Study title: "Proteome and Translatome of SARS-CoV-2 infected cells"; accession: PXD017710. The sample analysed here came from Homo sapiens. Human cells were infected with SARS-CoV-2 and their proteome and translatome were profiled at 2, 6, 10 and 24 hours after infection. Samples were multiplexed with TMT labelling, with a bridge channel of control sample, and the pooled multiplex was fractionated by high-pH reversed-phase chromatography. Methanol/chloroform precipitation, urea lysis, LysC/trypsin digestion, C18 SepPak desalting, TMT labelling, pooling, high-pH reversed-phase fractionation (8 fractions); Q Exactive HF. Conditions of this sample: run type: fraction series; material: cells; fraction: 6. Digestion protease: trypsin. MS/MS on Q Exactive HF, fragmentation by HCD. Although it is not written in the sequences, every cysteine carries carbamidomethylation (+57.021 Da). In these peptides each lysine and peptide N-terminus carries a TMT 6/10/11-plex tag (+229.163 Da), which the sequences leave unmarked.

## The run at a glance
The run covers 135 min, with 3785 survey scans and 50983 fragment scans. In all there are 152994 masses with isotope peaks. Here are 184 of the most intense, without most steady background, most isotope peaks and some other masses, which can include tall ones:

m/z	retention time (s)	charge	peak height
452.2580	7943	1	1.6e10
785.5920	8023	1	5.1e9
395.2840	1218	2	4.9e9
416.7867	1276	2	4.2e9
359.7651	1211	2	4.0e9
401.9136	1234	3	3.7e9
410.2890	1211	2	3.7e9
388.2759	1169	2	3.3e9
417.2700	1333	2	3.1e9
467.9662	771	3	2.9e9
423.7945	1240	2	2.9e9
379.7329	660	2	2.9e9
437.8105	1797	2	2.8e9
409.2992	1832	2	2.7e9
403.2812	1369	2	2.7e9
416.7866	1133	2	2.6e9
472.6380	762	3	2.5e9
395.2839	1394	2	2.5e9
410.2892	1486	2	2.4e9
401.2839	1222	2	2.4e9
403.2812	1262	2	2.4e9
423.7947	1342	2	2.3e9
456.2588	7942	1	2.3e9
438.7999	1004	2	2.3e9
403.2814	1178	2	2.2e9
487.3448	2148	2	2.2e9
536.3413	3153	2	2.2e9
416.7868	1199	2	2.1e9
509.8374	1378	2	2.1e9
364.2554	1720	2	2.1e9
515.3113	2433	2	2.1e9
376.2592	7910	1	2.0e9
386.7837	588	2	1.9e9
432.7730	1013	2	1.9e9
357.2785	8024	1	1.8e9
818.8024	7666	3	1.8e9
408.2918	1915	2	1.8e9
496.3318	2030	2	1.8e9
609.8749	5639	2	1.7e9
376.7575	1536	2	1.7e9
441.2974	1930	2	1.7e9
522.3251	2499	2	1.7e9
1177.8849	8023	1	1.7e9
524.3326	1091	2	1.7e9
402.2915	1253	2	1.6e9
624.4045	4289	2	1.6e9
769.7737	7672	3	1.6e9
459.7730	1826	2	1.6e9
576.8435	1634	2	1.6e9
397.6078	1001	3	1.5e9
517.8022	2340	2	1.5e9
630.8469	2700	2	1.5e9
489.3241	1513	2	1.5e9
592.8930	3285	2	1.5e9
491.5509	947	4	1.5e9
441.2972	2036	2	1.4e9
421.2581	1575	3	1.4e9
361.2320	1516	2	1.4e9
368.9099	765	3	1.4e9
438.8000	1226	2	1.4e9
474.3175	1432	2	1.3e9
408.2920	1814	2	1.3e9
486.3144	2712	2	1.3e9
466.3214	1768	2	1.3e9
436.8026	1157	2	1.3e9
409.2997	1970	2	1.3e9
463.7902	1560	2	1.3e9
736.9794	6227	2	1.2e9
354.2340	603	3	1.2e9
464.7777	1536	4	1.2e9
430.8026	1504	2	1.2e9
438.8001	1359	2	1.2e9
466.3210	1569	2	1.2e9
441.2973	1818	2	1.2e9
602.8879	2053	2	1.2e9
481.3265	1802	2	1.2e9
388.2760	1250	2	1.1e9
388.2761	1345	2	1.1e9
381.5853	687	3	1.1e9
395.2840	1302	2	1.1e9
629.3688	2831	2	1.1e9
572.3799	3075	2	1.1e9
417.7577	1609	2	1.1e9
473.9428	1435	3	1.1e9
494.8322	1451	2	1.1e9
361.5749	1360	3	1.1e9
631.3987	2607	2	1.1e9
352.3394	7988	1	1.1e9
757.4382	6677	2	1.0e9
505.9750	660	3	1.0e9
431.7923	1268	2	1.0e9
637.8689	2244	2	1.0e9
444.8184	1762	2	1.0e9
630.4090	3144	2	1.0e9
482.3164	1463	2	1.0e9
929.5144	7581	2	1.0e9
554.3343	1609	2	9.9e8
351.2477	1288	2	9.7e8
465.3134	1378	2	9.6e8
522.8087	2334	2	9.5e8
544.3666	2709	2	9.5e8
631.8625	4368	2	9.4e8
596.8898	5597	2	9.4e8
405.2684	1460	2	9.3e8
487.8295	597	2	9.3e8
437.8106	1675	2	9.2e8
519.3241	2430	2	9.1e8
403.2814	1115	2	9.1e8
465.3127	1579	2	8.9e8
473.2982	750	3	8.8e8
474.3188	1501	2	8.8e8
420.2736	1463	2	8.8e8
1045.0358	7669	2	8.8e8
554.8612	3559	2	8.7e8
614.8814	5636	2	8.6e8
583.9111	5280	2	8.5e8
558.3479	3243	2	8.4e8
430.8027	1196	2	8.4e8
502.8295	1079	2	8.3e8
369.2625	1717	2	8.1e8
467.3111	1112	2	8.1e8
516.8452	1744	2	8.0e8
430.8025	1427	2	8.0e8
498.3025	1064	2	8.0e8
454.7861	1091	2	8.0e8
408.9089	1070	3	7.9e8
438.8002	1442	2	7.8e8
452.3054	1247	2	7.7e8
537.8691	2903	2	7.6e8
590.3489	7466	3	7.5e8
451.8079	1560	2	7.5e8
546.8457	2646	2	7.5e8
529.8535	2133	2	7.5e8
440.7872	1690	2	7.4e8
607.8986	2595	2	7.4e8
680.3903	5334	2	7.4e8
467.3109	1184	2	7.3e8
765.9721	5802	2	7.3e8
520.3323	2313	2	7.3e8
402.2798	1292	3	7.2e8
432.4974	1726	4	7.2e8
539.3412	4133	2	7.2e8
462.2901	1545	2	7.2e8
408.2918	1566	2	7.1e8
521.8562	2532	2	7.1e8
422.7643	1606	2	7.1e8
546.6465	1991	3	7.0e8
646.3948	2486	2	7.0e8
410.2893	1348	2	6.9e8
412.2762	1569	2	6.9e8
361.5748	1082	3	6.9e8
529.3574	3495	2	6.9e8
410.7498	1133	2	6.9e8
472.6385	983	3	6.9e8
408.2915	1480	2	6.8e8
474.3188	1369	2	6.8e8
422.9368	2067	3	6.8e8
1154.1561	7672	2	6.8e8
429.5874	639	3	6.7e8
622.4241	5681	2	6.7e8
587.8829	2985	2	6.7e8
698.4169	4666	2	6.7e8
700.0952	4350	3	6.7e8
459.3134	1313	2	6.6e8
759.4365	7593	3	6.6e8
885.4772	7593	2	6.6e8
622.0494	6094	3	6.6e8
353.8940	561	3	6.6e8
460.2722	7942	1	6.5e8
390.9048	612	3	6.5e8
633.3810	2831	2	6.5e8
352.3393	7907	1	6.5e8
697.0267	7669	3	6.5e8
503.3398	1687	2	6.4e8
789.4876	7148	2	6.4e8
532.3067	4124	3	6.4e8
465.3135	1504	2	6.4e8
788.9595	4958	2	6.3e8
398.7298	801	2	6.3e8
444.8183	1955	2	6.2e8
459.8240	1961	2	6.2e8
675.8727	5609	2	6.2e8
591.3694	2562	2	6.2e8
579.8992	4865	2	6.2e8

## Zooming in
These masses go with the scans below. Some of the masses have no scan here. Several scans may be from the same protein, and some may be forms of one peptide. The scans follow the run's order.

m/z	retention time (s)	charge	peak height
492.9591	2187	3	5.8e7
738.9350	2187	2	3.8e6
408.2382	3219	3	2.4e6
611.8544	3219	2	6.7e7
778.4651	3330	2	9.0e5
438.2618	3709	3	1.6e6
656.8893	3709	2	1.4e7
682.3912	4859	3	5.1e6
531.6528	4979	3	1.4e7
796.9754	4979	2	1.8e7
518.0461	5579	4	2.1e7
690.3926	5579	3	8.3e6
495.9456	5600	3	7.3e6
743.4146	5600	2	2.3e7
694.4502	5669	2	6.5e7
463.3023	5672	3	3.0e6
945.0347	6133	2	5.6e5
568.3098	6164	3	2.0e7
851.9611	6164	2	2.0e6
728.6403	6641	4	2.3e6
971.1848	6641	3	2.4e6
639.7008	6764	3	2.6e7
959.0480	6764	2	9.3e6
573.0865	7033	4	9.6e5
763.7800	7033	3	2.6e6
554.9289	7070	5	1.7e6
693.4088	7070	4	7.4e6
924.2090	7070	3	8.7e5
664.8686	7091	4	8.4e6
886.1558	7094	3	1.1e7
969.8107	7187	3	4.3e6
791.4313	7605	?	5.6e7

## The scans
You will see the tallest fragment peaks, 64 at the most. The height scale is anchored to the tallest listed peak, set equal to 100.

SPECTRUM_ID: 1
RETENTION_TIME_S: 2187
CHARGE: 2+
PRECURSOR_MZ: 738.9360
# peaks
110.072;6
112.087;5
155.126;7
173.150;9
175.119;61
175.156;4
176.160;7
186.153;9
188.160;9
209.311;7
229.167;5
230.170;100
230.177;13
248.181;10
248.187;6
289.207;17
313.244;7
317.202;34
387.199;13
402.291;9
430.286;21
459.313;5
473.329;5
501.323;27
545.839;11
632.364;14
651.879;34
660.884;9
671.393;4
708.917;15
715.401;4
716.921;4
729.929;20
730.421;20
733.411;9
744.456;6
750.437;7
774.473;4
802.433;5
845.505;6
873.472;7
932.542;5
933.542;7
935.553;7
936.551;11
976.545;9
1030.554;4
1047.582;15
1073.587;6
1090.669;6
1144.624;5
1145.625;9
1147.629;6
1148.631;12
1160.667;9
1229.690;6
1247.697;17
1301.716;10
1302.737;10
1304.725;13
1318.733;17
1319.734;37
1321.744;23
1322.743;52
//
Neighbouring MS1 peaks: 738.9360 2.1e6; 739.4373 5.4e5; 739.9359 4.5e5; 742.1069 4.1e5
Possible sequences:
1) SLAMTKPDR (prob. 0.99)
Protein: Cytoplasmic dynein 1 heavy chain 1 (DYNC1H1, Q14204)
Explained peaks:
| m/z | ion |
|---|---|
| 112.087 | immonium R-NH3 |
| 175.119 | y1 |
| 230.170 | intact tag |
| 289.207 | a1 |
| 317.202 | b1 |
| 387.199 | y3 |
| 402.291 | a2 |
| 430.286 | b2 |
| 459.313 | int TK |
| 473.329 | a3 |
| 501.323 | b3 |
| 545.839 | b6(2+) |
| 632.364 | b4 |
| 651.879 | b8(2+) |
| 671.393 | int TKPD |
| 715.401 | b5-H2O |
| 729.929 | p-H2O(2+) |
| 730.421 | p-NH3(2+) |
| 733.411 | b5 |
| 744.456 | y4 |
| 845.505 | y5 |
| 976.545 | y6 |
| 1030.554 | y7-NH3 |
| 1047.582 | y7 |
| 1090.669 | b6 |
| 1160.667 | y8 |

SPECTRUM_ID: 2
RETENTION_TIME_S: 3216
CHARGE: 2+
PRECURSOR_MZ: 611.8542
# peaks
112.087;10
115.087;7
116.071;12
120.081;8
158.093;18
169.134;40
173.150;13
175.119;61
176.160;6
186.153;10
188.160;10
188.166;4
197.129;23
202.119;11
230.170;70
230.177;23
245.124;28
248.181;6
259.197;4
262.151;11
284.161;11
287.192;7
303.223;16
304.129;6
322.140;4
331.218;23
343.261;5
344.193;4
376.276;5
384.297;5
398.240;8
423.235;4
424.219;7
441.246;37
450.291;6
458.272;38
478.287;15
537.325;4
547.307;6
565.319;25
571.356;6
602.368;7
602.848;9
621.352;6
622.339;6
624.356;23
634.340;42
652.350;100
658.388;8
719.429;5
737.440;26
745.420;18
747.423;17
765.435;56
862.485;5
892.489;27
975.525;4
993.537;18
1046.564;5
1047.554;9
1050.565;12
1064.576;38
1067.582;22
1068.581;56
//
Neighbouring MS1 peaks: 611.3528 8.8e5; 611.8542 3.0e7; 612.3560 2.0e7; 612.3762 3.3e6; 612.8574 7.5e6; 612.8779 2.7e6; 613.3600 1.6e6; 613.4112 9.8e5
Possible sequences:
1) TFSSIPVSR (prob. 0.99)
Protein: Cytoplasmic dynein 1 heavy chain 1 (DYNC1H1, Q14204)
Explained peaks:
| m/z | ion |
|---|---|
| 112.087 | immonium R-NH3 |
| 120.081 | immonium F |
| 158.093 | y1-NH3 |
| 169.134 | int PV-CO |
| 175.119 | y1 |
| 197.129 | int PV |
| 230.170 | intact tag |
| 245.124 | y2-NH3 |
| 262.151 | y2 |
| 284.161 | int PVS |
| 303.223 | a1 |
| 304.129 | int FSS-H2O |
| 322.140 | int FSS |
| 331.218 | b1 |
| 344.193 | y3-NH3 |
| 441.246 | y4-NH3 |
| 450.291 | a2 |
| 458.272 | y4 |
| 478.287 | b2 |
| 537.325 | a3 |
| 547.307 | b3-H2O |
| 565.319 | b3 |
| 571.356 | y5 |
| 602.848 | p-H2O(2+) |
| 624.356 | a4 |
| 634.340 | b4-H2O |
| 652.350 | b4 |
| 658.388 | y6 |
| 737.440 | a5 |
| 745.420 | y7 |
| 747.423 | b5-H2O |
| 765.435 | b5 |
| 862.485 | b6 |
| 892.489 | y8 |

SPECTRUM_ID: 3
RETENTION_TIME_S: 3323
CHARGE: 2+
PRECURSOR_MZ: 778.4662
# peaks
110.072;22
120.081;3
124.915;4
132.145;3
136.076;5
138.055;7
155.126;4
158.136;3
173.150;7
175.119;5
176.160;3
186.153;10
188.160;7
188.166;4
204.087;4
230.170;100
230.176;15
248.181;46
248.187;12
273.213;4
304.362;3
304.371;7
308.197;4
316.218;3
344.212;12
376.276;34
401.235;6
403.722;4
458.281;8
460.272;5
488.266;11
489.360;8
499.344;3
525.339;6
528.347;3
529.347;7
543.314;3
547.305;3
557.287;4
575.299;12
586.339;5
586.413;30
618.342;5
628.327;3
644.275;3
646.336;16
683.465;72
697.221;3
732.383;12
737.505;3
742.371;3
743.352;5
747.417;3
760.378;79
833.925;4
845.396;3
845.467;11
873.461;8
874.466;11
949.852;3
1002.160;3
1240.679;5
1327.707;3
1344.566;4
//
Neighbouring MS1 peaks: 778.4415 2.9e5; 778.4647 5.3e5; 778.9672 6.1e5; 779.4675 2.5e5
Possible sequences:
1) NGSSANIPPLK (prob. 0.99)
Protein: Clustered mitochondria protein homolog (CLUH, O75153)
Explained peaks:
| m/z | ion |
|---|---|
| 230.170 | intact tag |
| 308.197 | int IPP |
| 316.218 | a1 |
| 344.212 | b1 |
| 376.276 | y1 |
| 401.235 | b2 |
| 460.272 | a3 |
| 488.266 | b3 |
| 489.360 | y2 |
| 547.305 | a4 |
| 557.287 | b4-H2O |
| 575.299 | b4 |
| 586.413 | y3 |
| 618.342 | a5 |
| 628.327 | b5-H2O |
| 646.336 | b5 |
| 683.465 | y4 |
| 732.383 | a6 |
| 742.371 | b6-H2O |
| 743.352 | b6-NH3 |
| 760.378 | b6 |
| 845.467 | a7 |
| 873.461 | b7 |

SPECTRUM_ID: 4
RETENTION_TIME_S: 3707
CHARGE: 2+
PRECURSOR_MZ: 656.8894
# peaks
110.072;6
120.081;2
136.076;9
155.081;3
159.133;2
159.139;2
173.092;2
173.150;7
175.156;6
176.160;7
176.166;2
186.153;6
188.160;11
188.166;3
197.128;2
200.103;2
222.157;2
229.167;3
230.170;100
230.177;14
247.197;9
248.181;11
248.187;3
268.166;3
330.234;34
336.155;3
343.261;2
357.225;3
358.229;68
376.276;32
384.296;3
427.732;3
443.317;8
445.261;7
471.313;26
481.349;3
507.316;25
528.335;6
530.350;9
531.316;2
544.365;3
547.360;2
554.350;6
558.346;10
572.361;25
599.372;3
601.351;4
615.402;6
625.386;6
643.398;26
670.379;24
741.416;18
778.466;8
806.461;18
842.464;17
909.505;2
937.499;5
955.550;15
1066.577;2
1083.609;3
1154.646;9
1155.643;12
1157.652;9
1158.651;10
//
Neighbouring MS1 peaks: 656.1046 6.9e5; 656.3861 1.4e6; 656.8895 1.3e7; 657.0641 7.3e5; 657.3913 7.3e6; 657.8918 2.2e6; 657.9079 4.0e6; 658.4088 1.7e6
Possible sequences:
1) QLTAYMK (prob. 0.99)
Protein: Cytoplasmic dynein 1 heavy chain 1 (DYNC1H1, Q14204)
Explained peaks:
| m/z | ion |
|---|---|
| 136.076 | immonium Y |
| 155.081 | int TA-H2O |
| 173.092 | int TA |
| 230.170 | intact tag |
| 330.234 | a1 |
| 336.155 | int TAY |
| 358.229 | b1 |
| 376.276 | y1 |
| 443.317 | a2 |
| 471.313 | b2 |
| 507.316 | y2 |
| 544.365 | a3 |
| 554.350 | b3-H2O |
| 572.361 | b3 |
| 615.402 | a4 |
| 625.386 | b4-H2O |
| 643.398 | b4 |
| 670.379 | y3 |
| 741.416 | y4 |
| 778.466 | a5 |
| 806.461 | b5 |
| 842.464 | y5 |
| 909.505 | a6 |
| 937.499 | b6 |
| 955.550 | y6 |

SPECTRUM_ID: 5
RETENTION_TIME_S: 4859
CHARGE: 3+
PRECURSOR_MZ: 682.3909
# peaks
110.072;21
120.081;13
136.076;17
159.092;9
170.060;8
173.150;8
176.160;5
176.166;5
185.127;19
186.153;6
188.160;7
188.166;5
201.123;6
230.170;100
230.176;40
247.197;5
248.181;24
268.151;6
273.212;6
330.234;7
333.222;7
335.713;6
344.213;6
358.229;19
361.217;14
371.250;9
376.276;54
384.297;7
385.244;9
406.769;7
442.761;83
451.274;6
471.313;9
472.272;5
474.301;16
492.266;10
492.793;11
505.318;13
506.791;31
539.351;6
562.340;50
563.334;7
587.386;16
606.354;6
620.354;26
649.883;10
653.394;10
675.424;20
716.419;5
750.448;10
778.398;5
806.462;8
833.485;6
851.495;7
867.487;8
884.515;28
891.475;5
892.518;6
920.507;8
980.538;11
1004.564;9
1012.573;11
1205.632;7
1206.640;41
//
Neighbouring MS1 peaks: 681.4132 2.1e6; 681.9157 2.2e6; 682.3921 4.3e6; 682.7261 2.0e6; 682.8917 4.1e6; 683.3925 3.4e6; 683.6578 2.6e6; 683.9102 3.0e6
Possible sequences:
1) RGLNVDQLNMLGEK (prob. 0.99)
Protein: Signal transducer and activator of transcription 1-alpha/beta (STAT1, P42224)
Explained peaks:
| m/z | ion |
|---|---|
| 230.170 | intact tag |
| 335.713 | b4(2+) |
| 376.276 | y1 |
| 385.244 | b5(2+) |
| 442.761 | b6(2+) |
| 505.318 | y2 |
| 506.791 | b7(2+) |
| 539.351 | b3-NH3 |
| 562.340 | y3 |
| 563.334 | b8(2+) |
| 620.354 | b9(2+) |
| 653.394 | b4-NH3 |
| 675.424 | y4 |
| 806.462 | y5 |
| 867.487 | b6-NH3 |
| 884.515 | b6 |
| 920.507 | y6 |
| 1012.573 | b7 |

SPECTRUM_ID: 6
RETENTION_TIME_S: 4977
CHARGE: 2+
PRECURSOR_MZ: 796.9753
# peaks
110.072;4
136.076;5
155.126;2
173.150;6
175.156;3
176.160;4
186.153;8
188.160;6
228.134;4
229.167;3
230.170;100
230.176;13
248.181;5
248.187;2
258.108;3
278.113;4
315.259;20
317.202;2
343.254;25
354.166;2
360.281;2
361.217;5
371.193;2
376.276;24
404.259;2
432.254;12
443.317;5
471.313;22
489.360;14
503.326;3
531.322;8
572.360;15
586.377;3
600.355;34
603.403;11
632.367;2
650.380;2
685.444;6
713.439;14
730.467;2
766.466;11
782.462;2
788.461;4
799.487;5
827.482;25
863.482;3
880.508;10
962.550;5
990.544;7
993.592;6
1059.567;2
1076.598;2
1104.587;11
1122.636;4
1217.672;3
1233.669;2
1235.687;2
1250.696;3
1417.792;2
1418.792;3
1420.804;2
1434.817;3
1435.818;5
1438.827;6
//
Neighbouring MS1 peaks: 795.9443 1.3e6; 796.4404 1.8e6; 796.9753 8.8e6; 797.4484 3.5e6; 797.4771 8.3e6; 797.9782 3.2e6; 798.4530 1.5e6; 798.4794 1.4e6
Possible sequences:
1) LQELNYNLK (prob. 0.99)
Protein: Signal transducer and activator of transcription 1-alpha/beta (STAT1, P42224)
Explained peaks:
| m/z | ion |
|---|---|
| 136.076 | immonium Y |
| 228.134 | int LN |
| 230.170 | intact tag |
| 258.108 | int QE |
| 278.113 | int NY |
| 315.259 | a1 |
| 343.254 | b1 |
| 371.193 | int QEL |
| 376.276 | y1 |
| 443.317 | a2 |
| 471.313 | b2 |
| 489.360 | y2 |
| 572.360 | a3 |
| 586.377 | y3-NH3 |
| 600.355 | b3 |
| 603.403 | y3 |
| 685.444 | a4 |
| 713.439 | b4 |
| 766.466 | y4 |
| 788.461 | p-NH3(2+) |
| 799.487 | a5 |
| 827.482 | b5 |
| 863.482 | y5-NH3 |
| 880.508 | y5 |
| 962.550 | a6 |
| 990.544 | b6 |
| 993.592 | y6 |
| 1076.598 | a7 |
| 1104.587 | b7 |
| 1122.636 | y7 |
| 1217.672 | b8 |
| 1233.669 | y8-NH3 |
| 1250.696 | y8 |

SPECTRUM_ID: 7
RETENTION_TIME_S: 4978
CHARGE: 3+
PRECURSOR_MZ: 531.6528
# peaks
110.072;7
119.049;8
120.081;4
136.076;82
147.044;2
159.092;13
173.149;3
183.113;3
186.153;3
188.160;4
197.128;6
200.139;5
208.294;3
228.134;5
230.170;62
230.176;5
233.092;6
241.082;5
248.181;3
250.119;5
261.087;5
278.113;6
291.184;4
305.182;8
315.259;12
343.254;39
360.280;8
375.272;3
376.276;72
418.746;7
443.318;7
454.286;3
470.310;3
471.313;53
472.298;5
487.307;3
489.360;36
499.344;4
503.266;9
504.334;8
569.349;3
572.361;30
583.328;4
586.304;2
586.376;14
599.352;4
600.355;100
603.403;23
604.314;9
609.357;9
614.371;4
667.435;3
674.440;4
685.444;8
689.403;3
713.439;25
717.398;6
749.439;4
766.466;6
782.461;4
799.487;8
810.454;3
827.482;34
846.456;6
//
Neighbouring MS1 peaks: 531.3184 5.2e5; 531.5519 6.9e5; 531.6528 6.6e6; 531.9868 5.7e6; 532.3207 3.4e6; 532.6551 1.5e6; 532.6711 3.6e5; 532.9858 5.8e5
Same neutral mass as scan 6, at another charge and at about the same time. Recurring here: scan 6's b2, b3, b4, b5, y1, y2, y3 and y4.
Possible sequences:
1) LQELNYNLK (prob. 0.99)
Protein: Signal transducer and activator of transcription 1-alpha/beta (STAT1, P42224)
Explained peaks:
| m/z | ion |
|---|---|
| 136.076 | immonium Y |
| 200.139 | int LN-CO |
| 228.134 | int LN |
| 230.170 | intact tag |
| 250.119 | int NY-CO |
| 278.113 | int NY |
| 315.259 | a1 |
| 343.254 | b1 |
| 376.276 | y1 |
| 443.318 | a2 |
| 454.286 | b2-NH3 |
| 471.313 | b2 |
| 489.360 | y2 |
| 572.361 | a3 |
| 583.328 | b3-NH3 |
| 586.376 | y3-NH3 |
| 600.355 | b3 |
| 603.403 | y3 |
| 685.444 | a4 |
| 713.439 | b4 |
| 749.439 | y4-NH3 |
| 766.466 | y4 |
| 799.487 | a5 |
| 810.454 | b5-NH3 |
| 827.482 | b5 |

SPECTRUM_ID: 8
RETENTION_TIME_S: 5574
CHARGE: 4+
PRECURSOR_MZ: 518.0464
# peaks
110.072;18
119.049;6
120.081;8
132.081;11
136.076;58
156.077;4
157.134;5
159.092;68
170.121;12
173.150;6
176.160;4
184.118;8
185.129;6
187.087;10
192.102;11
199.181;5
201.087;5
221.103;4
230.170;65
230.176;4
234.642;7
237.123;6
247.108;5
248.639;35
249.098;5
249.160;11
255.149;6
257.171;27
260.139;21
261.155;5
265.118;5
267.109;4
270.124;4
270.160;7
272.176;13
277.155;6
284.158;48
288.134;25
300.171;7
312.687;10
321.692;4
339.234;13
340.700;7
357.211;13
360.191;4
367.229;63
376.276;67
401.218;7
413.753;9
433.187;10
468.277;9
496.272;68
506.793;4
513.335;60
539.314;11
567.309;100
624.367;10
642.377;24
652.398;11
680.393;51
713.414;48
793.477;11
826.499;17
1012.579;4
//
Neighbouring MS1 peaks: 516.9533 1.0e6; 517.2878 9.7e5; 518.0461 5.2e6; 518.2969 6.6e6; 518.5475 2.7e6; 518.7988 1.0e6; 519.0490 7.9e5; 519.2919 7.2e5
Possible sequences:
1) HEALLYTWLAEHK (prob. 0.99)
Protein: Cytoplasmic dynein 1 heavy chain 1 (DYNC1H1, Q14204)
Explained peaks:
| m/z | ion |
|---|---|
| 110.072 | immonium H |
| 136.076 | immonium Y |
| 157.134 | int AL-CO |
| 159.092 | immonium W |
| 184.118 | b1(2+) |
| 185.129 | int AL |
| 201.087 | int EA |
| 230.170 | intact tag |
| 237.123 | int YT-CO |
| 247.108 | int YT-H2O |
| 248.639 | b2(2+) |
| 249.098 | int EH-H2O |
| 249.160 | int LY-CO |
| 257.171 | y2(2+) |
| 260.139 | int TW-CO |
| 265.118 | int YT |
| 267.109 | int EH |
| 270.124 | int TW-H2O |
| 272.176 | int WL-CO |
| 277.155 | int LY |
| 284.158 | b3(2+) |
| 288.134 | int TW |
| 300.171 | int WL |
| 312.687 | y3-H2O(2+) |
| 321.692 | y3(2+) |
| 339.234 | a1 |
| 340.700 | b4(2+) |
| 357.211 | y4(2+) |
| 367.229 | b1 |
| 376.276 | y1 |
| 401.218 | int TWL |
| 413.753 | y5(2+) |
| 468.277 | a2 |
| 496.272 | b2 |
| 506.793 | y6(2+) |
| 513.335 | y2 |
| 539.314 | a3 |
| 567.309 | b3 |
| 624.367 | y3-H2O |
| 642.377 | y3 |
| 652.398 | a4 |
| 680.393 | b4 |
| 713.414 | y4 |
| 793.477 | b5 |
| 826.499 | y5 |
| 1012.579 | y6 |

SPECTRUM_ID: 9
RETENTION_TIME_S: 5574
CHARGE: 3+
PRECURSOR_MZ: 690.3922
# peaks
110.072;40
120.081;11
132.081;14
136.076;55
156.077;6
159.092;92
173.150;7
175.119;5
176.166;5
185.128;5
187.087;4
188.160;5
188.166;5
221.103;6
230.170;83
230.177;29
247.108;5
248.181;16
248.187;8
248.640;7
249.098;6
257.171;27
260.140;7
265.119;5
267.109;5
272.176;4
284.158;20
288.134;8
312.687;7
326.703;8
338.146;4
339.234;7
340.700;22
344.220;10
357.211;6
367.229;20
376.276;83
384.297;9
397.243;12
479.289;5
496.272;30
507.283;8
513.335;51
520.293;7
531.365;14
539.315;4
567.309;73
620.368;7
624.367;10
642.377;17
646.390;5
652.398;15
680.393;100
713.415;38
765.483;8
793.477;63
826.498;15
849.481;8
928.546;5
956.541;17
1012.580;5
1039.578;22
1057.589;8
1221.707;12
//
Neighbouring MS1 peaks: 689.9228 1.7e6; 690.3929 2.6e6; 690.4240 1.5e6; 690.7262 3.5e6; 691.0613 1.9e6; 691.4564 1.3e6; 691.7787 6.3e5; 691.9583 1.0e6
Same neutral mass as scan 8, in a different charge state and at about the same time. The peaks in common include that scan's y1, y2, y2(2+), y3, y4, y4(2+), y5 and y6.
Possible sequences:
1) HEALLYTWLAEHK (prob. 0.99)
Protein: Cytoplasmic dynein 1 heavy chain 1 (DYNC1H1, Q14204)
Explained peaks:
| m/z | ion |
|---|---|
| 110.072 | immonium H |
| 136.076 | immonium Y |
| 159.092 | immonium W |
| 185.128 | int AL |
| 230.170 | intact tag |
| 247.108 | int YT-H2O |
| 248.640 | b2(2+) |
| 249.098 | int EH-H2O |
| 257.171 | y2(2+) |
| 260.140 | int TW-CO |
| 265.119 | int YT |
| 267.109 | int EH |
| 284.158 | b3(2+) |
| 288.134 | int TW |
| 312.687 | y3-H2O(2+) |
| 338.146 | int AEH |
| 339.234 | a1 |
| 340.700 | b4(2+) |
| 357.211 | y4(2+) |
| 367.229 | b1 |
| 376.276 | y1 |
| 397.243 | b5(2+) |
| 496.272 | b2 |
| 513.335 | y2 |
| 520.293 | b7-H2O(2+) |
| 539.315 | a3 |
| 567.309 | b3 |
| 624.367 | y3-H2O |
| 642.377 | y3 |
| 652.398 | a4 |
| 680.393 | b4 |
| 713.415 | y4 |
| 765.483 | a5 |
| 793.477 | b5 |
| 826.498 | y5 |
| 928.546 | a6 |
| 956.541 | b6 |
| 1012.580 | y6 |
| 1039.578 | b7-H2O |
| 1057.589 | b7 |

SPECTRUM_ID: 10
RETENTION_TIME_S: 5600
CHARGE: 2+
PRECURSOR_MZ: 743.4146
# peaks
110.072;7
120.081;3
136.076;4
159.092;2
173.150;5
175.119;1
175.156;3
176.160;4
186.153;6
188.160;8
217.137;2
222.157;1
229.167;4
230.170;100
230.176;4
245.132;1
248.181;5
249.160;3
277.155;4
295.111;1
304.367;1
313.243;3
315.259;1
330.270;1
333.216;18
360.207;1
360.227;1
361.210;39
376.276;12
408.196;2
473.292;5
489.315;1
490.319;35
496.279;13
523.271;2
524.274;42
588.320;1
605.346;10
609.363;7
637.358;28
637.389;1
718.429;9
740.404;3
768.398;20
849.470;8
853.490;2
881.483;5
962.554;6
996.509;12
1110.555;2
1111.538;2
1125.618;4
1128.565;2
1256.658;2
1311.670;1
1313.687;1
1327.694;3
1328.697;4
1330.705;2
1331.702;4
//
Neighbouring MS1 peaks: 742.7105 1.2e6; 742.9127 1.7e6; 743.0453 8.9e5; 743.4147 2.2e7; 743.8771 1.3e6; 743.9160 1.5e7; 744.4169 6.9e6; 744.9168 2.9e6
Possible sequences:
1) MYLMLDNK (prob. 0.99)
Protein: Signal transducer and activator of transcription 1-alpha/beta (STAT1, P42224)
Explained peaks:
| m/z | ion |
|---|---|
| 136.076 | immonium Y |
| 217.137 | int LM-CO |
| 230.170 | intact tag |
| 245.132 | int LM |
| 249.160 | int YL-CO |
| 277.155 | int YL |
| 333.216 | a1 |
| 361.210 | b1 |
| 376.276 | y1 |
| 408.196 | int YLM |
| 473.292 | y2-NH3 |
| 490.319 | y2 |
| 496.279 | a2 |
| 524.274 | b2 |
| 588.320 | y3-NH3 |
| 605.346 | y3 |
| 609.363 | a3 |
| 637.358 | b3 |
| 718.429 | y4 |
| 740.404 | a4 |
| 768.398 | b4 |
| 849.470 | y5 |
| 853.490 | a5 |
| 881.483 | b5 |
| 962.554 | y6 |
| 996.509 | b6 |
| 1110.555 | b7 |
| 1125.618 | y7 |

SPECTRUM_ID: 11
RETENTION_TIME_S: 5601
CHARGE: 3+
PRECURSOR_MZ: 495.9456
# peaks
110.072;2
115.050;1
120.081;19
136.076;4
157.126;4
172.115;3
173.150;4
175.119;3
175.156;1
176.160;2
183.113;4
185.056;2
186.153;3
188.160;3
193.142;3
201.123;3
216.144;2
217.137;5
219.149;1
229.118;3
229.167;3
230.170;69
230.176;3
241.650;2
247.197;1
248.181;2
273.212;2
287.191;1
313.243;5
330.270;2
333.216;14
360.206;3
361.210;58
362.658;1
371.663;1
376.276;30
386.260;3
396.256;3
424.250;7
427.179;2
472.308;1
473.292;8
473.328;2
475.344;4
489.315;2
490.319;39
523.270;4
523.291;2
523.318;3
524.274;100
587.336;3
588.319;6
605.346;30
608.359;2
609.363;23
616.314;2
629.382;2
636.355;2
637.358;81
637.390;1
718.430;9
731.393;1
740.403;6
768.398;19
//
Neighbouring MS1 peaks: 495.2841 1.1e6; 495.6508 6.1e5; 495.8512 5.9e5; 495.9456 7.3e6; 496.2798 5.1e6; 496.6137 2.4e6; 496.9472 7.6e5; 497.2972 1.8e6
The same neutral mass as scan 10, in a different charge state and at about the same time. Recurring here: that scan's b1, b2, b3, b4, y1, y2, y3 and y4.
Possible sequences:
1) MYLMLDNK (prob. 0.99)
Protein: Signal transducer and activator of transcription 1-alpha/beta (STAT1, P42224)
Explained peaks:
| m/z | ion |
|---|---|
| 136.076 | immonium Y |
| 201.123 | int LD-CO |
| 229.118 | int LD |
| 230.170 | intact tag |
| 333.216 | a1 |
| 361.210 | b1 |
| 376.276 | y1 |
| 472.308 | y2-H2O |
| 473.292 | y2-NH3 |
| 490.319 | y2 |
| 524.274 | b2 |
| 587.336 | y3-H2O |
| 588.319 | y3-NH3 |
| 605.346 | y3 |
| 609.363 | a3 |
| 637.358 | b3 |
| 718.430 | y4 |
| 740.403 | a4 |
| 768.398 | b4 |

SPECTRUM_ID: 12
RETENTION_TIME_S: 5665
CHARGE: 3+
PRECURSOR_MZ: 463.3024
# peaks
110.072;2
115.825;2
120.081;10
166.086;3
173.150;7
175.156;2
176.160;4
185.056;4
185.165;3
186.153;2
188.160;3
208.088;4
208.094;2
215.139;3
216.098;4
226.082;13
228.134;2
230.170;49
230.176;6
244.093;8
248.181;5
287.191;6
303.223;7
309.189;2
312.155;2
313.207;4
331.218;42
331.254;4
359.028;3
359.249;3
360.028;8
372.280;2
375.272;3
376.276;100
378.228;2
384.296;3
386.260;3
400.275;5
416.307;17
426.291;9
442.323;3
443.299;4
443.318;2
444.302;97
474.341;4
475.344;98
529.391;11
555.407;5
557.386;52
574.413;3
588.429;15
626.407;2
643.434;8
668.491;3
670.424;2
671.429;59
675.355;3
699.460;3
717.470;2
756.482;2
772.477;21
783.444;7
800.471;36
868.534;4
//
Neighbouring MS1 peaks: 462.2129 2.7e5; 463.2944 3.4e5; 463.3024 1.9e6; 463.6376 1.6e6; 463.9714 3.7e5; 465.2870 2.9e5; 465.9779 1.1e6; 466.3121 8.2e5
Possible sequences:
1) TLINELVK (prob. 0.99)
Protein: Cytoplasmic dynein 1 heavy chain 1 (DYNC1H1, Q14204)
Explained peaks:
| m/z | ion |
|---|---|
| 216.098 | int NE-CO |
| 226.082 | int NE-H2O |
| 228.134 | int IN |
| 230.170 | intact tag |
| 244.093 | int NE |
| 303.223 | a1 |
| 331.218 | b1 |
| 359.249 | y1-NH3 |
| 376.276 | y1 |
| 416.307 | a2 |
| 426.291 | b2-H2O |
| 444.302 | b2 |
| 475.344 | y2 |
| 529.391 | a3 |
| 557.386 | b3 |
| 588.429 | y3 |
| 643.434 | a4 |
| 671.429 | b4 |
| 699.460 | y4-H2O |
| 717.470 | y4 |
| 772.477 | a5 |
| 783.444 | b5-NH3 |
| 800.471 | b5 |

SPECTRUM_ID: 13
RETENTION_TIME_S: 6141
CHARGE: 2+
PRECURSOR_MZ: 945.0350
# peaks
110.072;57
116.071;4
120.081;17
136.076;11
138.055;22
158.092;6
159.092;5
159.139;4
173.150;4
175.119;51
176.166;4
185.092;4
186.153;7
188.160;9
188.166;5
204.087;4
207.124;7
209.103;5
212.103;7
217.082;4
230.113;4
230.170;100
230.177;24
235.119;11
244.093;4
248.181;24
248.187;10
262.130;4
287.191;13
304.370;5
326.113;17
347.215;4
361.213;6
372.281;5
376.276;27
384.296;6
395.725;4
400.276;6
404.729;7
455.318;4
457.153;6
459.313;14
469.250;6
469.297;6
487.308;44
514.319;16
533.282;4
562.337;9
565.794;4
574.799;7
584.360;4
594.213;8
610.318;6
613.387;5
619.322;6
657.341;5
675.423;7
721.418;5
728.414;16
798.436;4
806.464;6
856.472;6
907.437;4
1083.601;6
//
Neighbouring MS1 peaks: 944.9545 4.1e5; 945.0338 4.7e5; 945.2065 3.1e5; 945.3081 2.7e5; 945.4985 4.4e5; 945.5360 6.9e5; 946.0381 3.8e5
Relative to scan 5, this peptide measures about 156.10 Da lighter. The peaks in common include that scan's y1, y3, y4 and y5. Moved by the same mass: scan 5's b6 to 728.414 (b5 here), b7 to 856.472 (b6 here).
Possible sequences:
1) GLNVDQLNMLGEK (prob. 0.99)
Protein: Signal transducer and activator of transcription 1-alpha/beta (STAT1, P42224)
Explained peaks:
| m/z | ion |
|---|---|
| 230.170 | intact tag |
| 287.191 | b1 |
| 372.281 | a2 |
| 376.276 | y1 |
| 400.276 | b2 |
| 487.308 | y2-H2O |
| 514.319 | b3 |
| 562.337 | y3 |
| 613.387 | b4 |
| 675.423 | y4 |
| 728.414 | b5 |
| 806.464 | y5 |
| 856.472 | b6 |
| 1083.601 | b8 |

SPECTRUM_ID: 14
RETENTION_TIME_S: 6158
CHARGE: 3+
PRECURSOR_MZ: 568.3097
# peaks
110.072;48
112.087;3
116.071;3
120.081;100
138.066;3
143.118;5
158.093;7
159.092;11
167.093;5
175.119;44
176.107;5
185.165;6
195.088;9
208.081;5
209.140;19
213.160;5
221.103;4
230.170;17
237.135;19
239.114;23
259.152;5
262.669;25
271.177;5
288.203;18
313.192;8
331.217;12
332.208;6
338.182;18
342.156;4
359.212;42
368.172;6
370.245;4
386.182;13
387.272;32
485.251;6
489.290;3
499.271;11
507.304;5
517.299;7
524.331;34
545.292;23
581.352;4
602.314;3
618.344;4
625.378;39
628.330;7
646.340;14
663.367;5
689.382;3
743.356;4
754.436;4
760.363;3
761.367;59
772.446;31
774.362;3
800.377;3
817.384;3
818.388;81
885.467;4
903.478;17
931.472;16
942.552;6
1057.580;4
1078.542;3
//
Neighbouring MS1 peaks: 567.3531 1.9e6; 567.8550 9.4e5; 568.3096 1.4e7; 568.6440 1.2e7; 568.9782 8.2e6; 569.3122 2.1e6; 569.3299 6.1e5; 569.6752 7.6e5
Possible sequences:
1) EWTDGLFTHVLR (prob. 0.99)
Protein: Cytoplasmic dynein 1 heavy chain 1 (DYNC1H1, Q14204)
Explained peaks:
| m/z | ion |
|---|---|
| 110.072 | immonium H |
| 112.087 | immonium R-NH3 |
| 120.081 | immonium F |
| 158.093 | y1-NH3 |
| 159.092 | immonium W |
| 175.119 | y1 |
| 185.165 | int VL-CO |
| 209.140 | int HV-CO |
| 213.160 | int VL |
| 221.103 | int TH-H2O |
| 230.170 | intact tag |
| 237.135 | int HV |
| 239.114 | int TH |
| 262.669 | y4(2+) |
| 271.177 | y2-NH3 |
| 288.203 | y2 |
| 313.192 | y5(2+) |
| 331.217 | a1 |
| 338.182 | int THV |
| 359.212 | b1 |
| 368.172 | int FTH-H2O |
| 370.245 | y3-NH3 |
| 386.182 | int FTH |
| 387.272 | y3 |
| 485.251 | int FTHV |
| 507.304 | y4-NH3 |
| 517.299 | a2 |
| 524.331 | y4 |
| 545.292 | b2 |
| 618.344 | a3 |
| 625.378 | y5 |
| 628.330 | b3-H2O |
| 646.340 | b3 |
| 743.356 | b4-H2O |
| 754.436 | y6-H2O |
| 761.367 | b4 |
| 772.446 | y6 |
| 800.377 | b5-H2O |
| 818.388 | b5 |
| 903.478 | a6 |
| 931.472 | b6 |
| 942.552 | y8 |
| 1057.580 | y9 |
| 1078.542 | b7 |

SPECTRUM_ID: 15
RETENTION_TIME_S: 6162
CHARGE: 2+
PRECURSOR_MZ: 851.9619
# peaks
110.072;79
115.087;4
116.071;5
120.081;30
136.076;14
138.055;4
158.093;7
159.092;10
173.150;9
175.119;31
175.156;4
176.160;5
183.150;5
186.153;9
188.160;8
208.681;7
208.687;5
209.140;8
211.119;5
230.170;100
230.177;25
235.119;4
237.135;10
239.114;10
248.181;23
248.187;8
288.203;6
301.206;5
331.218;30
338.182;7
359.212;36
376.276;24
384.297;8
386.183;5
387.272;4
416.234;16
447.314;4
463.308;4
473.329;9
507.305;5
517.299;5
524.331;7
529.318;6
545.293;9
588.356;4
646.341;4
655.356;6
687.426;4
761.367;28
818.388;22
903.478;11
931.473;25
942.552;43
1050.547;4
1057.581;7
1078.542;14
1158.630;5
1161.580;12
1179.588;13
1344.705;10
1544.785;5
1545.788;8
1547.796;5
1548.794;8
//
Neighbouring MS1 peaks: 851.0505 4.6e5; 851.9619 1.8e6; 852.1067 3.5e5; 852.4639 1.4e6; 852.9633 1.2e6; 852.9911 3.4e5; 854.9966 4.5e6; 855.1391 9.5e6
Same neutral mass as scan 14, in a different charge state and at about the same time. The peaks in common include that scan's b6, b7, y1, y2, y3, y4, y8 and y9.
Possible sequences:
1) EWTDGLFTHVLR (prob. 0.99)
Protein: Cytoplasmic dynein 1 heavy chain 1 (DYNC1H1, Q14204)
Explained peaks:
| m/z | ion |
|---|---|
| 110.072 | immonium H |
| 120.081 | immonium F |
| 158.093 | y1-NH3 |
| 159.092 | immonium W |
| 175.119 | y1 |
| 209.140 | int HV-CO |
| 211.119 | int TH-CO |
| 230.170 | intact tag |
| 237.135 | int HV |
| 239.114 | int TH |
| 288.203 | y2 |
| 331.218 | a1 |
| 338.182 | int THV |
| 359.212 | b1 |
| 386.183 | int FTH |
| 387.272 | y3 |
| 507.305 | y4-NH3 |
| 517.299 | a2 |
| 524.331 | y4 |
| 545.293 | b2 |
| 646.341 | b3 |
| 761.367 | b4 |
| 818.388 | b5 |
| 903.478 | a6 |
| 931.473 | b6 |
| 942.552 | y8 |
| 1050.547 | a7 |
| 1057.581 | y9 |
| 1078.542 | b7 |
| 1158.630 | y10 |
| 1161.580 | b8-H2O |
| 1179.588 | b8 |
| 1344.705 | y11 |

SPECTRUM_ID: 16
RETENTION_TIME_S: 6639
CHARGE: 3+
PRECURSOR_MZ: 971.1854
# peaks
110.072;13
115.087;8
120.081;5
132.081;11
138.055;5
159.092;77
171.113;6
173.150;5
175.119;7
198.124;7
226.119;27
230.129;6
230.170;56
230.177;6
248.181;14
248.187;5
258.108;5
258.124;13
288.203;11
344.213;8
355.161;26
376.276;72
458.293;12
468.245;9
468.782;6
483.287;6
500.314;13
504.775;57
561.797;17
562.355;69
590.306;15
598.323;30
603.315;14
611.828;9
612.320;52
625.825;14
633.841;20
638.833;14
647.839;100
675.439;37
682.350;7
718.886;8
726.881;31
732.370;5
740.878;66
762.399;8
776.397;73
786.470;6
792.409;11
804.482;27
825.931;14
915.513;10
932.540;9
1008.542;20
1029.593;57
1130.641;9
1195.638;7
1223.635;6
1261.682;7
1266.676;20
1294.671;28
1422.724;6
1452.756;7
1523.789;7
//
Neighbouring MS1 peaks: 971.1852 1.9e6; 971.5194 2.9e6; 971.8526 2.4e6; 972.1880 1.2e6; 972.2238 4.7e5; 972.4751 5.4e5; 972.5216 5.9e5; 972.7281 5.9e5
Possible sequences:
1) NRPPGAADNTAWAVMTPQELWK (prob. 0.99)
Protein: Clustered mitochondria protein homolog (CLUH, O75153)
Explained peaks:
| m/z | ion |
|---|---|
| 159.092 | immonium W |
| 171.113 | int AV |
| 198.124 | int PQ-CO |
| 226.119 | int PQ |
| 230.129 | int AW-CO |
| 230.170 | intact tag |
| 258.108 | int QE |
| 258.124 | int AW |
| 344.213 | b1 |
| 355.161 | int PQE |
| 376.276 | y1 |
| 468.245 | int PQEL |
| 483.287 | b2-NH3 |
| 500.314 | b2 |
| 504.775 | b8(2+) |
| 561.797 | b9(2+) |
| 562.355 | y2 |
| 603.315 | b10-H2O(2+) |
| 612.320 | b10(2+) |
| 638.833 | b11-H2O(2+) |
| 647.839 | b11(2+) |
| 675.439 | y3 |
| 732.370 | b12-NH3(2+) |
| 740.878 | b12(2+) |
| 776.397 | b13(2+) |
| 786.470 | y4-H2O |
| 804.482 | y4 |
| 825.931 | b14(2+) |
| 915.513 | y5-NH3 |
| 932.540 | y5 |
| 1008.542 | b8 |
| 1029.593 | y6 |
| 1130.641 | y7 |
| 1195.638 | a10 |
| 1223.635 | b10 |
| 1261.682 | y8 |
| 1266.676 | a11 |
| 1294.671 | b11 |

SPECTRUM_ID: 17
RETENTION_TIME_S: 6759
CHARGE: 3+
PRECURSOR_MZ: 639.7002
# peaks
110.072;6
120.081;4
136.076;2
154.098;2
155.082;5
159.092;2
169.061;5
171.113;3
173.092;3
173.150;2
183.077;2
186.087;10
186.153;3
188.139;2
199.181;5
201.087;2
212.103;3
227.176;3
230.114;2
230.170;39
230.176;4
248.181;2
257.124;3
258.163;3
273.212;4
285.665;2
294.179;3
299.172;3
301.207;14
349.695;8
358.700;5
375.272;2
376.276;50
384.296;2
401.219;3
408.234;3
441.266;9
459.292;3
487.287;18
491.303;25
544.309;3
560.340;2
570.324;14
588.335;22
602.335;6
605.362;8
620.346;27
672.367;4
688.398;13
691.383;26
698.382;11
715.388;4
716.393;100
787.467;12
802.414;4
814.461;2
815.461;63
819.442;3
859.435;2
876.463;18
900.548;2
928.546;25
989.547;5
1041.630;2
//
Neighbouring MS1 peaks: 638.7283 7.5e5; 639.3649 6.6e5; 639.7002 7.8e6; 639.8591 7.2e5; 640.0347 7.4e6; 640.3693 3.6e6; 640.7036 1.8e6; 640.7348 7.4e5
Possible sequences:
1) AWTQVLLGQAEDK (prob. 0.99)
Protein: Cytoplasmic dynein 1 heavy chain 1 (DYNC1H1, Q14204)
Explained peaks:
| m/z | ion |
|---|---|
| 159.092 | immonium W |
| 171.113 | int LG |
| 173.092 | int AE-CO |
| 183.077 | int AE-H2O |
| 186.087 | int GQ |
| 199.181 | int LL-CO |
| 201.087 | int AE |
| 212.103 | int TQ-H2O |
| 227.176 | int LL |
| 230.114 | int TQ |
| 230.170 | intact tag |
| 257.124 | int GQA |
| 273.212 | a1 |
| 299.172 | int LGQ |
| 301.207 | b1 |
| 376.276 | y1 |
| 401.219 | y5-H2O(2+) |
| 459.292 | a2 |
| 487.287 | b2 |
| 491.303 | y2 |
| 560.340 | a3 |
| 570.324 | b3-H2O |
| 588.335 | b3 |
| 602.335 | y3-H2O |
| 620.346 | y3 |
| 688.398 | a4 |
| 691.383 | y4 |
| 698.382 | b4-H2O |
| 716.393 | b4 |
| 787.467 | a5 |
| 802.414 | y5-NH3 |
| 815.461 | b5 |
| 819.442 | y5 |
| 859.435 | y6-NH3 |
| 876.463 | y6 |
| 900.548 | a6 |
| 928.546 | b6 |
| 989.547 | y7 |
| 1041.630 | b7 |

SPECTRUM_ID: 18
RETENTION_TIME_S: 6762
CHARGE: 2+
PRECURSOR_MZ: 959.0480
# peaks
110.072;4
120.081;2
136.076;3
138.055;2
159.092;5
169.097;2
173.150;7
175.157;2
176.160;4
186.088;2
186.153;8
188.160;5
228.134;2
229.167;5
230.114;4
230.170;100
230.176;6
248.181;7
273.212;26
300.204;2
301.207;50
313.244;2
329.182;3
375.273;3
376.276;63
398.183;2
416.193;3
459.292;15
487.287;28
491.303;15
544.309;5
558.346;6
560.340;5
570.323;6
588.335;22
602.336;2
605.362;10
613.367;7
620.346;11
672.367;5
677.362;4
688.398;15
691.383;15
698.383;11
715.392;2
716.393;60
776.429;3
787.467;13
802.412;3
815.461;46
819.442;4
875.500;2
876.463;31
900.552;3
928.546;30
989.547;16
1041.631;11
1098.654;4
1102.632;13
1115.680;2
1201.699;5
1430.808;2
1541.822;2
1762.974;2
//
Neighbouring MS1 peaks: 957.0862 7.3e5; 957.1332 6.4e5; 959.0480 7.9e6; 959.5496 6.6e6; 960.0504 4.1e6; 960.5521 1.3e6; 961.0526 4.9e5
Same neutral mass as scan 17, at another charge and at about the same time. Shared peaks include scan 17's b7, y1, y2, y3, y4, y5, y6 and y7.
Possible sequences:
1) AWTQVLLGQAEDK (prob. 0.99)
Protein: Cytoplasmic dynein 1 heavy chain 1 (DYNC1H1, Q14204)
Explained peaks:
| m/z | ion |
|---|---|
| 159.092 | immonium W |
| 186.088 | int GQ |
| 228.134 | int QV |
| 230.114 | int TQ |
| 230.170 | intact tag |
| 273.212 | a1 |
| 301.207 | b1 |
| 329.182 | int TQV |
| 376.276 | y1 |
| 398.183 | int WTQ-H2O |
| 416.193 | int WTQ |
| 459.292 | a2 |
| 487.287 | b2 |
| 491.303 | y2 |
| 560.340 | a3 |
| 570.323 | b3-H2O |
| 588.335 | b3 |
| 602.336 | y3-H2O |
| 620.346 | y3 |
| 688.398 | a4 |
| 691.383 | y4 |
| 698.383 | b4-H2O |
| 716.393 | b4 |
| 787.467 | a5 |
| 802.412 | y5-NH3 |
| 815.461 | b5 |
| 819.442 | y5 |
| 876.463 | y6 |
| 900.552 | a6 |
| 928.546 | b6 |
| 989.547 | y7 |
| 1041.631 | b7 |
| 1098.654 | b8 |
| 1102.632 | y8 |
| 1201.699 | y9 |
| 1430.808 | y11 |
| 1541.822 | b12 |

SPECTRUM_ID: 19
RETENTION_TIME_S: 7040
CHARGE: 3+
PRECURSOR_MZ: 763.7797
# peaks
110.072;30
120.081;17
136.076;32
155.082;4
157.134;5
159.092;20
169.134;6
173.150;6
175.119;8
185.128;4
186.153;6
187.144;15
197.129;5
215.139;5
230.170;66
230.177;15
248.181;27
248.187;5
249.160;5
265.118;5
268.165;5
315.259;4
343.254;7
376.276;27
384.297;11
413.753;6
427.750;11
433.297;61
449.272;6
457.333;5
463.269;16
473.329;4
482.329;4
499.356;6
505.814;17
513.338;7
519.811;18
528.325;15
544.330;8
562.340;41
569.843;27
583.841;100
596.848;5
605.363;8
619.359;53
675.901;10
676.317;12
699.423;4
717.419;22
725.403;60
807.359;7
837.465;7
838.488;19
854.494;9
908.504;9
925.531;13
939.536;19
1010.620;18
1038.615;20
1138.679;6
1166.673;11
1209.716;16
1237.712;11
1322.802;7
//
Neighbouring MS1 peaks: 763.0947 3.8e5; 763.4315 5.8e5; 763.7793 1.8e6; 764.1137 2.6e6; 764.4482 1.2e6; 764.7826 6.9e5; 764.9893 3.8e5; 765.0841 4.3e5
Possible sequences:
1) LRPEEALQALTIYEGK (prob. 0.99)
Protein: Cytoplasmic dynein 1 heavy chain 1 (DYNC1H1, Q14204)
Explained peaks:
| m/z | ion |
|---|---|
| 136.076 | immonium Y |
| 157.134 | int AL-CO |
| 185.128 | int AL |
| 187.144 | int LT-CO |
| 197.129 | int LT-H2O |
| 215.139 | int LT |
| 230.170 | intact tag |
| 315.259 | a1 |
| 343.254 | b1 |
| 376.276 | y1 |
| 427.750 | b5(2+) |
| 433.297 | y2 |
| 463.269 | b6(2+) |
| 482.329 | b2-NH3 |
| 499.356 | b2 |
| 519.811 | b7(2+) |
| 544.330 | y3-H2O |
| 562.340 | y3 |
| 583.841 | b8(2+) |
| 619.359 | b9(2+) |
| 675.901 | b10(2+) |
| 717.419 | b11-H2O(2+) |
| 725.403 | y4 |
| 837.465 | b5-NH3 |
| 838.488 | y5 |
| 854.494 | b5 |
| 908.504 | b6-NH3 |
| 925.531 | b6 |
| 939.536 | y6 |
| 1010.620 | a7 |
| 1038.615 | b7 |
| 1138.679 | a8 |
| 1166.673 | b8 |
| 1209.716 | a9 |
| 1237.712 | b9 |

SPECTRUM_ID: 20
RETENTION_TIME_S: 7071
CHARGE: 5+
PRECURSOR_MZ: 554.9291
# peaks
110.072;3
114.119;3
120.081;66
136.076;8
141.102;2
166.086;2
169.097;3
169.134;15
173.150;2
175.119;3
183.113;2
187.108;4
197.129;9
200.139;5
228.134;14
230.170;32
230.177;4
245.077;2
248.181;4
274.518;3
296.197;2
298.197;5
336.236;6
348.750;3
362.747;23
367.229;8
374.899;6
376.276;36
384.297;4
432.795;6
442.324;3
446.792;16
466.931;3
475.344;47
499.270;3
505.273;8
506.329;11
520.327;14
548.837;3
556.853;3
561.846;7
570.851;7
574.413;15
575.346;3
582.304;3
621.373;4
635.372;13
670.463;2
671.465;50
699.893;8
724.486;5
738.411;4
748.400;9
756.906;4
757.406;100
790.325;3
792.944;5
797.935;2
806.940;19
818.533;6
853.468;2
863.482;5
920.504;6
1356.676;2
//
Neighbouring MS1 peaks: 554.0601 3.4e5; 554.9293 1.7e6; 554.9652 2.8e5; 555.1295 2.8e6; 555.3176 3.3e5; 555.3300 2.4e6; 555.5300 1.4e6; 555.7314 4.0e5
Possible sequences:
1) HKPAFTEEDVLNIFPVVK (prob. 0.99)
Protein: Clustered mitochondria protein homolog (CLUH, O75153)
Explained peaks:
| m/z | ion |
|---|---|
| 110.072 | immonium H |
| 120.081 | immonium F |
| 141.102 | int PA-CO |
| 169.097 | int PA |
| 169.134 | int PV-CO |
| 197.129 | int PV |
| 200.139 | int LN-CO |
| 228.134 | int LN |
| 230.170 | intact tag |
| 245.077 | int ED |
| 274.518 | b3(3+) |
| 296.197 | int PVV |
| 298.197 | b4(3+) |
| 336.236 | y4(2+) |
| 362.747 | b2(2+) |
| 367.229 | b1 |
| 376.276 | y1 |
| 446.792 | b4(2+) |
| 466.931 | b8(3+) |
| 475.344 | y2 |
| 505.273 | b9(3+) |
| 520.327 | b5(2+) |
| 561.846 | b6-H2O(2+) |
| 570.851 | b6(2+) |
| 574.413 | y3 |
| 635.372 | b7(2+) |
| 671.465 | y4 |
| 699.893 | b8(2+) |
| 724.486 | b2 |
| 748.400 | b9-H2O(2+) |
| 757.406 | b9(2+) |
| 797.935 | b10-H2O(2+) |
| 806.940 | b10(2+) |
| 818.533 | y5 |
| 863.482 | b11(2+) |
| 920.504 | b12(2+) |

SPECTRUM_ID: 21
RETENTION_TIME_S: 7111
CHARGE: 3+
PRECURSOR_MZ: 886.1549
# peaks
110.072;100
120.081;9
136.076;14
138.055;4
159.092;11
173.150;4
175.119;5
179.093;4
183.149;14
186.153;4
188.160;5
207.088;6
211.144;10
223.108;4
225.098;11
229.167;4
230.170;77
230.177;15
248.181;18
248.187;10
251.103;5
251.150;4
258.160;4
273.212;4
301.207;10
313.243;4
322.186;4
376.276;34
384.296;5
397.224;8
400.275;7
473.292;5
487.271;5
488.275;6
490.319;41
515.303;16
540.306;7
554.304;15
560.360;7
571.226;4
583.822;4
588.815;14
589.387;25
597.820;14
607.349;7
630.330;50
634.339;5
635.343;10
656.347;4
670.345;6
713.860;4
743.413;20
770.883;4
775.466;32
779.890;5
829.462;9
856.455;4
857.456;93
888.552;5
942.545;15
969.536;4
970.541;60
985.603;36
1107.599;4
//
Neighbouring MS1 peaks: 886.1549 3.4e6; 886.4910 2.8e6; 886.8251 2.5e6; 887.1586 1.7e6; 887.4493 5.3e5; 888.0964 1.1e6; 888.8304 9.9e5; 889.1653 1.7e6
Possible sequences:
1) AVDDLNLHSYSNLPIWVNK (prob. 0.99)
Protein: Cytoplasmic dynein 1 heavy chain 1 (DYNC1H1, Q14204)
Explained peaks:
| m/z | ion |
|---|---|
| 110.072 | immonium H |
| 136.076 | immonium Y |
| 159.092 | immonium W |
| 183.149 | int LP-CO |
| 207.088 | int HS-H2O |
| 211.144 | int LP |
| 223.108 | int SY-CO |
| 225.098 | int HS |
| 230.170 | intact tag |
| 251.103 | int SY |
| 251.150 | int LH |
| 273.212 | a1 |
| 301.207 | b1 |
| 376.276 | y1 |
| 397.224 | int PIW |
| 400.275 | b2 |
| 473.292 | y2-NH3 |
| 490.319 | y2 |
| 515.303 | b3 |
| 554.304 | b8(2+) |
| 588.815 | b9-H2O(2+) |
| 589.387 | y3 |
| 597.820 | b9(2+) |
| 630.330 | b4 |
| 670.345 | b10-H2O(2+) |
| 713.860 | b11-H2O(2+) |
| 743.413 | b5 |
| 770.883 | b12-H2O(2+) |
| 775.466 | y4 |
| 779.890 | b12(2+) |
| 829.462 | a6 |
| 857.456 | b6 |
| 888.552 | y5 |
| 942.545 | a7 |
| 970.541 | b7 |
| 985.603 | y6 |
| 1107.599 | b8 |

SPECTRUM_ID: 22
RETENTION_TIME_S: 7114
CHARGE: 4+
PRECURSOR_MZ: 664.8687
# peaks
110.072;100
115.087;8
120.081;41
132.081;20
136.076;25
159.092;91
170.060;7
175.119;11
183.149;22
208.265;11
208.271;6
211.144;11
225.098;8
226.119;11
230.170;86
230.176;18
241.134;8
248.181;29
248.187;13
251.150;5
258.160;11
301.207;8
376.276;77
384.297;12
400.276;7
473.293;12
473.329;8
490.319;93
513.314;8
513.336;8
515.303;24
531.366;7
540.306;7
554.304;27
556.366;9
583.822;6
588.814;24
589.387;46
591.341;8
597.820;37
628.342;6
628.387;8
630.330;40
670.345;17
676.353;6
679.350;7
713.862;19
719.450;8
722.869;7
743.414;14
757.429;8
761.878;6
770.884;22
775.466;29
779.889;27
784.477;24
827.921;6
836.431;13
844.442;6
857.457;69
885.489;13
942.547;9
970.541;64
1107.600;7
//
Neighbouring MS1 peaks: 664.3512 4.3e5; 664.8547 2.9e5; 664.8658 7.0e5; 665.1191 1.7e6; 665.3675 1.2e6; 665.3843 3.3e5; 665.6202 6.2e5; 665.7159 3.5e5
Same neutral mass as scan 21, at another charge and at about the same time. The peaks in common include scan 21's b8, b8(2+), b9(2+), b12(2+), y1, y2, y3 and y4.
Possible sequences:
1) AVDDLNLHSYSNLPIWVNK (prob. 0.99)
Protein: Cytoplasmic dynein 1 heavy chain 1 (DYNC1H1, Q14204)
Explained peaks:
| m/z | ion |
|---|---|
| 110.072 | immonium H |
| 136.076 | immonium Y |
| 159.092 | immonium W |
| 183.149 | int LP-CO |
| 211.144 | int LP |
| 225.098 | int HS |
| 230.170 | intact tag |
| 251.150 | int LH |
| 301.207 | b1 |
| 376.276 | y1 |
| 400.276 | b2 |
| 473.293 | y2-NH3 |
| 490.319 | y2 |
| 515.303 | b3 |
| 554.304 | b8(2+) |
| 588.814 | b9-H2O(2+) |
| 589.387 | y3 |
| 597.820 | b9(2+) |
| 630.330 | b4 |
| 670.345 | b10-H2O(2+) |
| 679.350 | b10(2+) |
| 713.862 | b11-H2O(2+) |
| 722.869 | b11(2+) |
| 743.414 | b5 |
| 770.884 | b12-H2O(2+) |
| 775.466 | y4 |
| 779.889 | b12(2+) |
| 827.921 | b13-NH3(2+) |
| 836.431 | b13(2+) |
| 857.457 | b6 |
| 942.547 | a7 |
| 970.541 | b7 |
| 1107.600 | b8 |

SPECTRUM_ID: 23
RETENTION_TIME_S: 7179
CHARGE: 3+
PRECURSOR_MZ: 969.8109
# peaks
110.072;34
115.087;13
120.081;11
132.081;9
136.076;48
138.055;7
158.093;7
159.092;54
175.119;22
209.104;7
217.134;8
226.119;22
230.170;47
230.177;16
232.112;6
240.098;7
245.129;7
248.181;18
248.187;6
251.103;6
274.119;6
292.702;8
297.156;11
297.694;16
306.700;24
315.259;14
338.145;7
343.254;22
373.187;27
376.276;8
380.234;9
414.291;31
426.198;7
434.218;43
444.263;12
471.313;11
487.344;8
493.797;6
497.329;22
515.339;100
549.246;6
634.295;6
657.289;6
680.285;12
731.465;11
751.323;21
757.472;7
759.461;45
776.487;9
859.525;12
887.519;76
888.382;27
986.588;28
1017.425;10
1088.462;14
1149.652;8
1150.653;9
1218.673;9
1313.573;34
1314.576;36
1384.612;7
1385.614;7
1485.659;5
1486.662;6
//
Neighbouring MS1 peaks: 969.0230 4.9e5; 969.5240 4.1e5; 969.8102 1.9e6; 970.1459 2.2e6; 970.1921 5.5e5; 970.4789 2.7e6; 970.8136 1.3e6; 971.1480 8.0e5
Possible sequences:
1) IATPFQVYSWTAPQAEHAMDCVR (prob. 0.99)
Protein: Clustered mitochondria protein homolog (CLUH, O75153)
Explained peaks:
| m/z | ion |
|---|---|
| 110.072 | immonium H |
| 120.081 | immonium F |
| 136.076 | immonium Y |
| 158.093 | y1-NH3 |
| 159.092 | immonium W |
| 175.119 | y1 |
| 209.104 | int HA |
| 217.134 | int PF-CO |
| 226.119 | int PQ |
| 230.170 | intact tag |
| 245.129 | int PF |
| 251.103 | int YS |
| 274.119 | int SW |
| 297.156 | int APQ |
| 315.259 | a1 |
| 338.145 | int AEH |
| 343.254 | b1 |
| 373.187 | int PFQ |
| 414.291 | b2 |
| 426.198 | int PQAE |
| 434.218 | y3 |
| 487.344 | a3 |
| 497.329 | b3-H2O |
| 515.339 | b3 |
| 549.246 | y4 |
| 634.295 | int PQAEHA |
| 657.289 | y11(2+) |
| 680.285 | y5 |
| 731.465 | a5 |
| 751.323 | y6 |
| 759.461 | b5 |
| 859.525 | a6 |
| 887.519 | b6 |
| 888.382 | y7 |
| 986.588 | b7 |
| 1017.425 | y8 |
| 1088.462 | y9 |
| 1149.652 | b8 |
| 1150.653 | b8 13C |
| 1218.673 | b9-H2O |
| 1313.573 | y11 |
| 1314.576 | y11 13C |
| 1384.612 | y12 |
| 1385.614 | y12 13C |
| 1485.659 | y13 |
| 1486.662 | y13 13C |

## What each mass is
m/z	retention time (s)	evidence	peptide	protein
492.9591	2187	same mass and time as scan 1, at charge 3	SLAMTKPDR	DYNC1H1
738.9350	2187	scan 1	SLAMTKPDR	DYNC1H1
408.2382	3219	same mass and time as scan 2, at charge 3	TFSSIPVSR	DYNC1H1
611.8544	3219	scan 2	TFSSIPVSR	DYNC1H1
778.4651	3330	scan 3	NGSSANIPPLK	CLUH
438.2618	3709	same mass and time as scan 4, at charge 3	QLTAYMK	DYNC1H1
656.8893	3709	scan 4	QLTAYMK	DYNC1H1
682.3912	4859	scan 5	RGLNVDQLNMLGEK	STAT1
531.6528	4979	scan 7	LQELNYNLK	STAT1
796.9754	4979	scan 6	LQELNYNLK	STAT1
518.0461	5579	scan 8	HEALLYTWLAEHK	DYNC1H1
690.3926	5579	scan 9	HEALLYTWLAEHK	DYNC1H1
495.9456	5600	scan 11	MYLMLDNK	STAT1
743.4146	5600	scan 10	MYLMLDNK	STAT1
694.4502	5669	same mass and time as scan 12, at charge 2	TLINELVK	DYNC1H1
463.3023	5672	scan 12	TLINELVK	DYNC1H1
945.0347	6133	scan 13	GLNVDQLNMLGEK	STAT1
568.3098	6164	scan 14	EWTDGLFTHVLR	DYNC1H1
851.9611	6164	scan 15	EWTDGLFTHVLR	DYNC1H1
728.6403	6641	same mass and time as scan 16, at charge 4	NRPPGAADNTAWAVMTPQELWK	CLUH
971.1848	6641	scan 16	NRPPGAADNTAWAVMTPQELWK	CLUH
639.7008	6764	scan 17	AWTQVLLGQAEDK	DYNC1H1
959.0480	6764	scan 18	AWTQVLLGQAEDK	DYNC1H1
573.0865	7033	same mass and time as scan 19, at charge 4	LRPEEALQALTIYEGK	DYNC1H1
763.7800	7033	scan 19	LRPEEALQALTIYEGK	DYNC1H1
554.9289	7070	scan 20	HKPAFTEEDVLNIFPVVK	CLUH
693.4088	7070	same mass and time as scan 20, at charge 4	HKPAFTEEDVLNIFPVVK	CLUH
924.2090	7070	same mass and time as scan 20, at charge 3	HKPAFTEEDVLNIFPVVK	CLUH
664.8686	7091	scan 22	AVDDLNLHSYSNLPIWVNK	DYNC1H1
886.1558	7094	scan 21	AVDDLNLHSYSNLPIWVNK	DYNC1H1
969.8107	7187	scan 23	IATPFQVYSWTAPQAEHAMDCVR	CLUH
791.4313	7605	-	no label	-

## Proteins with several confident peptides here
- Scans 1, 2, 4, 8, 9, 12, 14, 15, 17, 18, 19, 21 and 22: 9 peptides of Cytoplasmic dynein 1 heavy chain 1 (DYNC1H1, Q14204). These scans cover residues 657-663, 884-902, 921-933, 1271-1286, 2038-2046, 2274-2285, 2577-2589, 4160-4168 and 4450-4457 of its 4646 residues.
- Scans 3, 16, 20 and 23: 4 peptides of Clustered mitochondria protein homolog (CLUH, O75153). These scans cover residues 313-335, 875-896, 952-969 and 1214-1224 of its 1309 residues.
- Scans 5, 6, 7, 10, 11 and 13: 4 peptides of Signal transducer and activator of transcription 1-alpha/beta (STAT1, P42224). These scans cover residues 202-209, 351-359 and 512-525 of its 750 residues.